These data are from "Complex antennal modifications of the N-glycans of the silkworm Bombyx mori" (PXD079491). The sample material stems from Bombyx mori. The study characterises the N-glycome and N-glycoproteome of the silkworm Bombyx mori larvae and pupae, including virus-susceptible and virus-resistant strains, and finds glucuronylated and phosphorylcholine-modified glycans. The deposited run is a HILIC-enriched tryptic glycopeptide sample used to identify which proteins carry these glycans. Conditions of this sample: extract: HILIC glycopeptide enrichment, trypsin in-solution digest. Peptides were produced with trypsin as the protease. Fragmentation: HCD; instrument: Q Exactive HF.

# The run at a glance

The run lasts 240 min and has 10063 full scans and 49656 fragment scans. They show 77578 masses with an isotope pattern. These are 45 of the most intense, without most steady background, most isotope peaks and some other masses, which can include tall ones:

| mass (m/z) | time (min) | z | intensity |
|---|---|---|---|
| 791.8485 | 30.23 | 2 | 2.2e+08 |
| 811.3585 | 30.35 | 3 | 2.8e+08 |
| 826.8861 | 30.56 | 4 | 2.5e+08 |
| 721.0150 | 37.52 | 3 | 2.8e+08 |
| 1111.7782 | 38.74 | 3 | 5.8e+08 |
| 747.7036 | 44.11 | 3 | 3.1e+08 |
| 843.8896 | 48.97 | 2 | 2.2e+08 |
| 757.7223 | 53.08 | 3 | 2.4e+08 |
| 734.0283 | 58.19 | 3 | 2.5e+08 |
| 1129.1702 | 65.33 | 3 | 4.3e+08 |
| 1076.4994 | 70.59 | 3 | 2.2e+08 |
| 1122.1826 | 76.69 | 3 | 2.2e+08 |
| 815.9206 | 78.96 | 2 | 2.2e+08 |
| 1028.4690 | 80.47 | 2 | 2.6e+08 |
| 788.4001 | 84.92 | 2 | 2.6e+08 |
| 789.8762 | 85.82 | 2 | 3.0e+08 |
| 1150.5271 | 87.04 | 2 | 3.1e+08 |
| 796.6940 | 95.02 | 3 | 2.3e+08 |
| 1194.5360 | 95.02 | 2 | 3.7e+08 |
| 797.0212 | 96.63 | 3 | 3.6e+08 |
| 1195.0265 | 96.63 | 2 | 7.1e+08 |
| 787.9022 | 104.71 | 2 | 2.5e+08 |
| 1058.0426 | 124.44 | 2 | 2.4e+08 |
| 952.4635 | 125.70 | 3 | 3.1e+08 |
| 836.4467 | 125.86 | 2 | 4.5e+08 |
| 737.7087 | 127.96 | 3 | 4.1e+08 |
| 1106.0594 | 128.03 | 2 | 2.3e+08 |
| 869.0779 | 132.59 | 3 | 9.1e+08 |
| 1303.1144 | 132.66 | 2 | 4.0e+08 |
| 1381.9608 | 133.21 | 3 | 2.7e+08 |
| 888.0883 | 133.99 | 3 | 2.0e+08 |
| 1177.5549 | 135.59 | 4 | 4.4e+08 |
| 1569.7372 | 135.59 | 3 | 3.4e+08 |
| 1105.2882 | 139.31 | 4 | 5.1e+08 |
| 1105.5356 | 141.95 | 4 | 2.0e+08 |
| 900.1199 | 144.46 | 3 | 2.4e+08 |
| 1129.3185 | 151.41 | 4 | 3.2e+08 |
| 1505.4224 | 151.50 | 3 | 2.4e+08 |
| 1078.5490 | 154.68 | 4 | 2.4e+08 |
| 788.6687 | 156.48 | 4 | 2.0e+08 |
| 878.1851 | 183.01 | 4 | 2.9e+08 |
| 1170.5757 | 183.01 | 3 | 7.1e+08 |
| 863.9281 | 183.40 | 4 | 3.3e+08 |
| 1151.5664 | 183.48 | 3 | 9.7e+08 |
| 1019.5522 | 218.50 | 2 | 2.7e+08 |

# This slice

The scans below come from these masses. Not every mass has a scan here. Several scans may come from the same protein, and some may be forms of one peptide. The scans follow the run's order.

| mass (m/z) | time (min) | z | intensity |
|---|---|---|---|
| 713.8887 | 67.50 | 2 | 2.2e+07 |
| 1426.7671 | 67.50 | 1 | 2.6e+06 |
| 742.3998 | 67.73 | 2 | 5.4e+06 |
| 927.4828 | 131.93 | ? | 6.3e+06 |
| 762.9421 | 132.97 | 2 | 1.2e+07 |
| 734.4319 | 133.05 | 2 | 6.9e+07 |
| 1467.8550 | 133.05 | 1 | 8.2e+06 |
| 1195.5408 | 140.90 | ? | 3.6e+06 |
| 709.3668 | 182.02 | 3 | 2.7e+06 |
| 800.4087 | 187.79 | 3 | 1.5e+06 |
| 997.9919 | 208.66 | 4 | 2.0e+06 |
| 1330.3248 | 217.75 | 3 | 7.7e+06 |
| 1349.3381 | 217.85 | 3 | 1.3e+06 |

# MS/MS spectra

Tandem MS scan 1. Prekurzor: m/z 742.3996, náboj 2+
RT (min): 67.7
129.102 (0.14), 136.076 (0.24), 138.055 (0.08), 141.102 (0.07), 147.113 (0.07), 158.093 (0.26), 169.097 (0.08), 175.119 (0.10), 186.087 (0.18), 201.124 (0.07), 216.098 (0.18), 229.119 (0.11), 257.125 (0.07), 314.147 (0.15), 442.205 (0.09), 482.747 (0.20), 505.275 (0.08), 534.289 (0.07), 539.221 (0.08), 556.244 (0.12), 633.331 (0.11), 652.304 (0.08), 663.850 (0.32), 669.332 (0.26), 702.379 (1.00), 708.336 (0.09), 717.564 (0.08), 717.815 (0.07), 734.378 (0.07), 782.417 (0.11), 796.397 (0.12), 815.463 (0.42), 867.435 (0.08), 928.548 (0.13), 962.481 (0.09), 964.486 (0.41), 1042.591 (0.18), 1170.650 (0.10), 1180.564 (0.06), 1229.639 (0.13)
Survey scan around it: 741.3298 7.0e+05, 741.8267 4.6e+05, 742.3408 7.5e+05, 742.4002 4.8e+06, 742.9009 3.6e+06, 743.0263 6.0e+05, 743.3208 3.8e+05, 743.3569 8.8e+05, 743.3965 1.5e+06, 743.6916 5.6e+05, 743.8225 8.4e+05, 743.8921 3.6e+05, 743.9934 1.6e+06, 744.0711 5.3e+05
What each peak is: y1 +K at 147.113, y6 at 534.289, y8 +PA at 702.379, y9 +I at 815.463, y10 +I at 928.548, y11 +N at 1042.591, y12 +Q at 1170.650, b2 +(cam)-GA at 186.087, b3 +Q at 314.147, b4 +Q at 442.205, b5 +N at 556.244, b6 +I at 669.332, b7 +I at 782.417, y1-H2O at 129.102, y2-NH3 at 201.124, b5-NH3 at 539.221, b6-NH3 at 652.304, a2 at 158.093, PA-CO internal at 141.102, PA internal at 169.097, QQ internal at 257.125
Candidates, best first:
  (cam)-GAQQNIIPASTGAAK, probability 0.60
  something else, probability 0.40
From: Glyceraldehyde-3-phosphate dehydrogenase (BmGAPDH, Q1EPM0), if the peptide is right

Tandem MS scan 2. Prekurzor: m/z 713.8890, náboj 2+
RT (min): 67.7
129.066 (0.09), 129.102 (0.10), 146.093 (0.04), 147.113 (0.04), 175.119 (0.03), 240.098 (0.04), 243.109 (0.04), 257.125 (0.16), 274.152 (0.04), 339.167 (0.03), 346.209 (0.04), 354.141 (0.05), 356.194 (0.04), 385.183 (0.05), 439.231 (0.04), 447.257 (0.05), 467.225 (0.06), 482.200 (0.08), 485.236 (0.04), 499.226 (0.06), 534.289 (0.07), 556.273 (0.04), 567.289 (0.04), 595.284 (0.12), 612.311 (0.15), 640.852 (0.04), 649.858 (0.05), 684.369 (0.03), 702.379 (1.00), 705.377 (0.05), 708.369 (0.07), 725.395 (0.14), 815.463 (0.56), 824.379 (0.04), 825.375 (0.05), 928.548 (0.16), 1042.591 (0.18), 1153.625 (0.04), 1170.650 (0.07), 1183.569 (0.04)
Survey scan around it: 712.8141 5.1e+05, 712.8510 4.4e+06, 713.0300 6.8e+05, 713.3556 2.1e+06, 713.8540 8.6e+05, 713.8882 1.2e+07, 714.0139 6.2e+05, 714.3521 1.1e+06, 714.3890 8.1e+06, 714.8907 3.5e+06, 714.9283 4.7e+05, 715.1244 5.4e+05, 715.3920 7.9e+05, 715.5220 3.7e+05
What each peak is: y1 +K at 147.113, y4 +GAA at 346.209, y5 +T at 447.257, y6 +S at 534.289, y8 +PA at 702.379, y9 +I at 815.463, y10 +I at 928.548, y11 +N at 1042.591, y12 +Q at 1170.650, y13 2+ +Q at 649.858, b2 +GA at 129.066, b3 +Q at 257.125, b4 +Q at 385.183, b5 +N at 499.226, b6 +I at 612.311, b7 +I at 725.395, y1-H2O at 129.102, y8-H2O at 684.369, y12-NH3 at 1153.625, y13-H2O 2+ at 640.852, b3-NH3 at 240.098, b5-NH3 at 482.200, b6-NH3 at 595.284, b7-NH3 at 708.369, precursor-NH3 2+ at 705.377, QN internal at 243.109, QNI internal at 356.194, PASTGA internal at 485.236
Candidates, best first:
  GAQQNIIPASTGAAK, probability 0.99
From: Glyceraldehyde-3-phosphate dehydrogenase (BmGAPDH, Q1EPM0)

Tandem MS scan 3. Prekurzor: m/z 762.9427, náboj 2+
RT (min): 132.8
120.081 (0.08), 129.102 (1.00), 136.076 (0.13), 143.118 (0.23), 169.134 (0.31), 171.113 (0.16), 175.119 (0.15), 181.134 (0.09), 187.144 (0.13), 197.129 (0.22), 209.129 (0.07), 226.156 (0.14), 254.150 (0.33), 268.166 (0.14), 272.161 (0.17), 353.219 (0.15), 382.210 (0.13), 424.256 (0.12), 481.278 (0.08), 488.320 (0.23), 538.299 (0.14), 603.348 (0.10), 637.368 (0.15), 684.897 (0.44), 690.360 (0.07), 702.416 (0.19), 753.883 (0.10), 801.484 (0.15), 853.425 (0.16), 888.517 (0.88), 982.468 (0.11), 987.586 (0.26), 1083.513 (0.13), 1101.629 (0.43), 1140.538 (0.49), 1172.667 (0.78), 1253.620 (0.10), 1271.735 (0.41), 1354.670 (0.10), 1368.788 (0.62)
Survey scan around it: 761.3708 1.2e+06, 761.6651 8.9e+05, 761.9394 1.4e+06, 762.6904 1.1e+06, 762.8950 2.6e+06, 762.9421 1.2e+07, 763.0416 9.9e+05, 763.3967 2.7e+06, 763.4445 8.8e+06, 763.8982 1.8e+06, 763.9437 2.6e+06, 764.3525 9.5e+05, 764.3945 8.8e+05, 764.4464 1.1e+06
What each peak is: y1 +R at 175.119, y4 +LTV at 488.320, y5 +D at 603.348, y6 +V at 702.416, y7 +V at 801.484, y8 +S at 888.517, y9 +V at 987.586, y10 +N at 1101.629, y11 +A at 1172.667, y12 +V at 1271.735, y13 +P at 1368.788, y13 2+ at 684.897, b2 +(cam)-VP at 254.150, b3 +V at 353.219, b4 +A at 424.256, b5 +N at 538.299, b6 +V at 637.368, a1 at 129.102, a2 at 226.156, VA-CO internal at 143.118, PV-CO internal at 169.134, VA internal at 171.113, PV internal at 197.129, PVA internal at 268.166, PVAN internal at 382.210, PVANV internal at 481.278
Candidates, best first:
  (cam)-VPVANVSVVDLTVR, probability 0.85
  something else, probability 0.15
From: Glyceraldehyde-3-phosphate dehydrogenase (BmGAPDH, Q1EPM0)

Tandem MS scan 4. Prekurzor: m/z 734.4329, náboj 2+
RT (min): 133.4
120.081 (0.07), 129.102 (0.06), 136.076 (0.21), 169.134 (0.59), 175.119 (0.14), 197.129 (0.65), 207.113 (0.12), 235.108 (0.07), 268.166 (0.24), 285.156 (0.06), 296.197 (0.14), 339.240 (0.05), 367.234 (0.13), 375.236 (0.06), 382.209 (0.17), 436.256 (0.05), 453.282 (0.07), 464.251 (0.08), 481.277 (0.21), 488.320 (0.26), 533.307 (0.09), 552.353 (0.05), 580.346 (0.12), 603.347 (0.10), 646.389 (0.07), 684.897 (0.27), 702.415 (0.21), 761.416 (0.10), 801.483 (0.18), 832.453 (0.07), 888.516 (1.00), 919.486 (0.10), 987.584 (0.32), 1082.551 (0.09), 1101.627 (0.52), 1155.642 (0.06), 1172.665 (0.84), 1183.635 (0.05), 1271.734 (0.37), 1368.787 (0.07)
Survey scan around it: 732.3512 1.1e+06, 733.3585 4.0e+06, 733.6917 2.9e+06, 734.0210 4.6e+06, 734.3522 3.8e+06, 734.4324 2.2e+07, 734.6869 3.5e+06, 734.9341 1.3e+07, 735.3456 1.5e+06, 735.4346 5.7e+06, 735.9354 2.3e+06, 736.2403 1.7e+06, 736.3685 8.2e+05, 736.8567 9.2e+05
Relative to scan 3, this peptide measures about 57.02 Da lighter. Recurring here: scan 3's y7, y8, y9, y10, y11, y12, y13 and y13 2+. Moved by the same mass: scan 3's b2 to 197.129, b3 to 296.197, b4 to 367.234, b5 to 481.277, b6 to 580.346.
What each peak is: y1 +R at 175.119, y3 +TV at 375.236, y4 +L at 488.320, y5 +D at 603.347, y6 +V at 702.415, y7 +V at 801.483, y8 +S at 888.516, y9 +V at 987.584, y10 +N at 1101.627, y11 +A at 1172.665, y12 +V at 1271.734, y13 +P at 1368.787, y13 2+ at 684.897, b2 +VP at 197.129, b3 +V at 296.197, b4 +A at 367.234, b5 +N at 481.277, b6 +V at 580.346, y11-NH3 at 1155.642, b5-NH3 at 464.251, a2 at 169.134, a4 at 339.240, a5 at 453.282, a6 at 552.353, PVA internal at 268.166, VAN internal at 285.156, PVAN internal at 382.209
Candidates, best first:
  VPVANVSVVDLTVR, probability 0.99
From: Glyceraldehyde-3-phosphate dehydrogenase (BmGAPDH, Q1EPM0)
Probable second peptide in the scan: SSGGGTTDVNIEYSADLSALSR [z=3] - y5 at 533.307, y6 at 646.389, y7 at 761.416, y8 at 832.453, y9 at 919.486, y10 at 1082.551

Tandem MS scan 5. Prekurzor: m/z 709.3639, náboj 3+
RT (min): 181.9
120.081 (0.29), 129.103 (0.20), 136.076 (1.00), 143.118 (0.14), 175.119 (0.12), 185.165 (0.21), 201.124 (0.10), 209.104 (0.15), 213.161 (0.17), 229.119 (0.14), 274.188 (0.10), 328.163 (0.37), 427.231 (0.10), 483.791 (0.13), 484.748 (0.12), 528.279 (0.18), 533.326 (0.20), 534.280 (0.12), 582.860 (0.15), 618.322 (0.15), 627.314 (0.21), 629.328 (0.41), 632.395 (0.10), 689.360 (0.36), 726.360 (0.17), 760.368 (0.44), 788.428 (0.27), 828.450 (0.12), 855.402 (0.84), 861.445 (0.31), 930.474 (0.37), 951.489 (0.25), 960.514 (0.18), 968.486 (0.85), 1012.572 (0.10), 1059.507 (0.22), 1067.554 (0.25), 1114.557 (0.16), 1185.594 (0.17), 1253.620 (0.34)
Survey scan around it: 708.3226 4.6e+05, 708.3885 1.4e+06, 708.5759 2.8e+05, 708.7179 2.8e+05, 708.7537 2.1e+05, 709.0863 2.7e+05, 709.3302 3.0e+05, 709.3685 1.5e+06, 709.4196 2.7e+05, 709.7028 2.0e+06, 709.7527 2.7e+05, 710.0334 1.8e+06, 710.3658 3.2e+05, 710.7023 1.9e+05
What each peak is: y3 +HAT at 328.163, y4 +V at 427.231, y5 +T at 528.279, y6 +T at 629.328, y7 +M at 760.368, y9 +GL at 930.474, y10 +E at 1059.507, b2 +VI at 213.161, b6 at 726.360, b7 +E at 855.402, b8 +I at 968.486, b8 2+ at 484.748, b9 +V at 1067.554, b9 2+ at 534.280, b11 +EG at 1253.620, b11 2+ at 627.314, a2 at 185.165, TV internal at 201.124, HA internal at 209.104, VE internal at 229.119, immonium F at 120.081
Candidates, best first:
  VIHDNFEIVEGLMTTVHAT, probability 0.99
From: Glyceraldehyde-3-phosphate dehydrogenase (BmGAPDH, Q1EPM0)

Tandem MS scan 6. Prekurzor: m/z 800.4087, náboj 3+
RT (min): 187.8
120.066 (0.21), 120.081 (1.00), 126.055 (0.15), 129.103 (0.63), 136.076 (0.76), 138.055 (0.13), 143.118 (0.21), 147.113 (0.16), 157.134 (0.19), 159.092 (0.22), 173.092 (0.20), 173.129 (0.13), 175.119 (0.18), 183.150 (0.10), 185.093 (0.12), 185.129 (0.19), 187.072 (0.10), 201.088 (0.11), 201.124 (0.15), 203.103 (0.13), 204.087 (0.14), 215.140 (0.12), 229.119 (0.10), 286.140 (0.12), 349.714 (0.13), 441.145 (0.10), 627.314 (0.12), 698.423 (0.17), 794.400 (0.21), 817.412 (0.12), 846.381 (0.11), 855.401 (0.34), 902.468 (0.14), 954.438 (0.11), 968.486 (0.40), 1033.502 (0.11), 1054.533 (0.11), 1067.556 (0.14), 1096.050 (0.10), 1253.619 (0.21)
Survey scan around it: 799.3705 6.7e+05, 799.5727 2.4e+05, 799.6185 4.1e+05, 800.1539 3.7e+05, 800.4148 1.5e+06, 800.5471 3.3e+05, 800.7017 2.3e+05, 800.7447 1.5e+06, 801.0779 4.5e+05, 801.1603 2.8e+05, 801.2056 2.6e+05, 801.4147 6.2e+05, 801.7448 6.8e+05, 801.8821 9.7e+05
Relative to scan 5, the neutral mass is about 273.13 Da heavier. Shared peaks include that scan's b7, b8, b9, b11 and b11 2+. Shifted by that mass: scan 5's y6 to 902.468 (y9 here), y7 to 1033.502 (y10 here).
What each peak is: y1 +T at 120.066, y9 at 902.468, y10 +M at 1033.502, b7 at 855.401, b8 +I at 968.486, b9 +V at 1067.556, b11 +EG at 1253.619, b11 2+ at 627.314, b19 2+ at 1054.533, y2-H2O at 173.092, b20-H2O 2+ at 1096.050, precursor-H2O 3+ at 794.400, TV-CO internal at 173.129, TT-H2O internal at 185.093, EG internal at 187.072, TV internal at 201.124, TT internal at 203.103, VE internal at 229.119, VEG internal at 286.140, immonium F at 120.081
Candidates, best first:
  VIHDNFEIVEGLMTTVHATTAT, probability 0.90
From: Glyceraldehyde-3-phosphate dehydrogenase (BmGAPDH, Q1EPM0)

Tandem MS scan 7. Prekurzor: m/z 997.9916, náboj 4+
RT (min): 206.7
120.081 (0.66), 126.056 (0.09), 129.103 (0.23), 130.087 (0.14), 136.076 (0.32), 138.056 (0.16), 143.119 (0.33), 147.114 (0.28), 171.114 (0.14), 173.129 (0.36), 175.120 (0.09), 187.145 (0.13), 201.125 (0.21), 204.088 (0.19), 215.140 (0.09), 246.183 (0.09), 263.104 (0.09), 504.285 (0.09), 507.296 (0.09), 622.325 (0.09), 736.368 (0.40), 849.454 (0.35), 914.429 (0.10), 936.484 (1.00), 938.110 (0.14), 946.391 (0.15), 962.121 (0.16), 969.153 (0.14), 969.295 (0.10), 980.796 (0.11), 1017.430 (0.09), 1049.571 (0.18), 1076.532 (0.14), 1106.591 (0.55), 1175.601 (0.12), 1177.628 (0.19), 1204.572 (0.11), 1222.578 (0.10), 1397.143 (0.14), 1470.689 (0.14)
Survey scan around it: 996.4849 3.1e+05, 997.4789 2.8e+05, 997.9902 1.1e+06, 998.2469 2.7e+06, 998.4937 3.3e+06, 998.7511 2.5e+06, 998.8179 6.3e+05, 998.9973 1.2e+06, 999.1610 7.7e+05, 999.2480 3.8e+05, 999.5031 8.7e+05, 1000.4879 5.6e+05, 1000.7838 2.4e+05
What each peak is: y1 +K at 147.114, y2 +V at 246.183, y4 +NF at 507.296, y5 +D at 622.325, y6 +N at 736.368, y7 +L at 849.454, y8 +S at 936.484, y9 +I at 1049.571, y10 +G at 1106.591, y11 +A at 1177.628, b2 +GI at 171.114, b5 +LGY at 504.285, b10 at 1076.532, b11 +V at 1175.601, b23 2+ at 1204.572, b29 2+ at 1470.689, y1-H2O at 129.103, y1-NH3 at 130.087, a2 at 143.119, SI-CO internal at 173.129, SI internal at 201.125, DF internal at 263.104, immonium F at 120.081, immonium Y at 136.076
Candidates, best first:
  GILGYTEDQVVSSDFIGDSHSSIFDAAAGISLNDNFVK, probability 0.90
From: Glyceraldehyde-3-phosphate dehydrogenase (BmGAPDH, Q1EPM0)

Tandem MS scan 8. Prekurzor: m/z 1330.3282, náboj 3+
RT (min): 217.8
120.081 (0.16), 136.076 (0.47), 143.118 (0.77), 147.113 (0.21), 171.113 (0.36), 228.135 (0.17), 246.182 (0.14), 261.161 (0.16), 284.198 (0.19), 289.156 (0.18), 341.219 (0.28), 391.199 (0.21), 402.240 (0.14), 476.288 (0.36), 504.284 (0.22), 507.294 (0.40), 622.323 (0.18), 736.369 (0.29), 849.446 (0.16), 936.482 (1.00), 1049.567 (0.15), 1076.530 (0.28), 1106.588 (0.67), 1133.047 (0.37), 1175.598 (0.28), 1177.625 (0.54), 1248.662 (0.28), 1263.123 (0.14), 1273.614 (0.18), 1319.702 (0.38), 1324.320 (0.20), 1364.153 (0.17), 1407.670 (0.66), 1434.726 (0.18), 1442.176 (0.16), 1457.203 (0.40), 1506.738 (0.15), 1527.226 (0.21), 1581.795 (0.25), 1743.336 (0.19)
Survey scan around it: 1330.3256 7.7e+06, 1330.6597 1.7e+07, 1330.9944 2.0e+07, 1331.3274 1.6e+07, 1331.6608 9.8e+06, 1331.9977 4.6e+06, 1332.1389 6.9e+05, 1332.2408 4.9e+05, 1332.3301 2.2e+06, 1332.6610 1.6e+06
Same neutral mass as scan 7, in a different charge state, but 11 min later. The peaks in common include that scan's y4, y5, y6, y7, y8, y9, y10 and y11.
What each peak is: y1 +K at 147.113, y2 +V at 246.182, y4 +NF at 507.294, y5 +D at 622.323, y6 +N at 736.369, y7 +L at 849.446, y8 +S at 936.482, y9 +I at 1049.567, y10 +G at 1106.588, y11 +A at 1177.625, y12 +A at 1248.662, y13 +A at 1319.702, y14 +D at 1434.726, y15 +F at 1581.795, y22 2+ at 1133.047, y24 2+ +FI at 1263.123, y26 2+ +SD at 1364.153, y27 2+ +S at 1407.670, y28 2+ +V at 1457.203, y29 2+ +V at 1506.738, y33 2+ at 1743.336, y36 3+ +LGY at 1273.614, b2 +GI at 171.113, b3 +L at 284.198, b4 +G at 341.219, b5 +Y at 504.284, b10 at 1076.530, b11 +V at 1175.598, b28 2+ at 1442.176, b30 2+ +GI at 1527.226, a2 at 143.118, a5 at 476.288, precursor-H2O 3+ at 1324.320, QV internal at 228.135, FI internal at 261.161, immonium F at 120.081, immonium Y at 136.076
Candidates, best first:
  GILGYTEDQVVSSDFIGDSHSSIFDAAAGISLNDNFVK, probability 0.99
From: Glyceraldehyde-3-phosphate dehydrogenase (BmGAPDH, Q1EPM0)

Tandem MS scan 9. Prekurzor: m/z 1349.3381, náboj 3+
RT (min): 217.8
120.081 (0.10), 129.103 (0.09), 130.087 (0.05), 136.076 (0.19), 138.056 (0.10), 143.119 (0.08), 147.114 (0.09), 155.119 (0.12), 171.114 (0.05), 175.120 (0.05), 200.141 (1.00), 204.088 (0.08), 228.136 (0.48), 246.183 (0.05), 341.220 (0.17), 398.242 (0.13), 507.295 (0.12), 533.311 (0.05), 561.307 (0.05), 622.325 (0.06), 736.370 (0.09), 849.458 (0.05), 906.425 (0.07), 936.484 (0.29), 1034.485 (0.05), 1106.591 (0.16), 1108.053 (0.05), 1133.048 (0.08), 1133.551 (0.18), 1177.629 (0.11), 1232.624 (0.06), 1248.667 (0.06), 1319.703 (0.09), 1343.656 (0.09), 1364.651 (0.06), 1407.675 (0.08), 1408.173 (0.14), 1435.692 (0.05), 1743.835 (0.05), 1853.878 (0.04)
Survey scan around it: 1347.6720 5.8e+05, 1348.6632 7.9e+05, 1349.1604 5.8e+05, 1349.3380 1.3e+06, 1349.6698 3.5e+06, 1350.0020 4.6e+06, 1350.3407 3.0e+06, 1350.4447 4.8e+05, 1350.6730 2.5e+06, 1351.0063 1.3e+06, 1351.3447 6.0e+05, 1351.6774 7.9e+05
Against scan 8, the neutral mass is about 57.03 Da heavier. The peaks in common include scan 8's y7, y8, y10, y11, y12, y13, y22 2+ and y27 2+. Moved by the same mass: that scan's b2 to 228.136, b3 to 341.220, b4 to 398.242, b5 to 561.307, b10 to 1133.551.
What each peak is: y1 +K at 147.114, y2 +V at 246.183, y4 +NF at 507.295, y5 +D at 622.325, y6 +N at 736.370, y7 +L at 849.458, y8 +S at 936.484, y10 +GI at 1106.591, y11 +A at 1177.629, y12 +A at 1248.667, y13 +A at 1319.703, y22 2+ at 1133.048, y27 2+ at 1407.675, b2 +(cam)-GI at 228.136, b3 +L at 341.220, b4 +G at 398.242, b5 +Y at 561.307, b8 +TED at 906.425, b9 +Q at 1034.485, b10 +V at 1133.551, b11 +V at 1232.624, y1-H2O at 129.103, y1-NH3 at 130.087, a2 at 200.141, a5 at 533.311, precursor-NH3 3+ at 1343.656, LG-CO internal at 143.119, LG internal at 171.114, immonium F at 120.081, immonium Y at 136.076, y27 2+ M+1 at 1408.173
Candidates, best first:
  (cam)-GILGYTEDQVVSSDFIGDSHSSIFDAAAGISLNDNFVK, probability 0.75
  something else, probability 0.25
From: Glyceraldehyde-3-phosphate dehydrogenase (BmGAPDH, Q1EPM0), if the peptide is right

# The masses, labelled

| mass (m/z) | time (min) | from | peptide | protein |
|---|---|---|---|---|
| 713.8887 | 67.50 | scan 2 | GAQQNIIPASTGAAK | BmGAPDH |
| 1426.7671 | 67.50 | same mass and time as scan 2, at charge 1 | GAQQNIIPASTGAAK | BmGAPDH |
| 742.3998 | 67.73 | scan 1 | (cam)-GAQQNIIPASTGAAK (uncertain) | BmGAPDH, if the peptide is right |
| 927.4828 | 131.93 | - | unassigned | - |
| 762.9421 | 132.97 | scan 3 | (cam)-VPVANVSVVDLTVR | BmGAPDH |
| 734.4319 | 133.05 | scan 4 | VPVANVSVVDLTVR | BmGAPDH |
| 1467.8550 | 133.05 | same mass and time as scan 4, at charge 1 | VPVANVSVVDLTVR | BmGAPDH |
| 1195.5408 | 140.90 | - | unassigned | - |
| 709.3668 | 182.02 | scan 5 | VIHDNFEIVEGLMTTVHAT | BmGAPDH |
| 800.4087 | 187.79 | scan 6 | VIHDNFEIVEGLMTTVHATTAT | BmGAPDH |
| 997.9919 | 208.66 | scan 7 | GILGYTEDQVVSSDFIGDSHSSIFDAAAGISLNDNFVK | BmGAPDH |
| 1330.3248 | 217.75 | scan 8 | GILGYTEDQVVSSDFIGDSHSSIFDAAAGISLNDNFVK | BmGAPDH |
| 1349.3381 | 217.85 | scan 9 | (cam)-GILGYTEDQVVSSDFIGDSHSSIFDAAAGISLNDNFVK (uncertain) | BmGAPDH, if the peptide is right |

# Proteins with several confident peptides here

- Scans 2, 3, 4, 5, 6, 7 and 8: 5 peptides of Glyceraldehyde-3-phosphate dehydrogenase (BmGAPDH, Q1EPM0). These scans cover residues 160-181, 198-212, 232-245 and 269-306 of its 332 residues. Scans 1 and 9 may belong here too.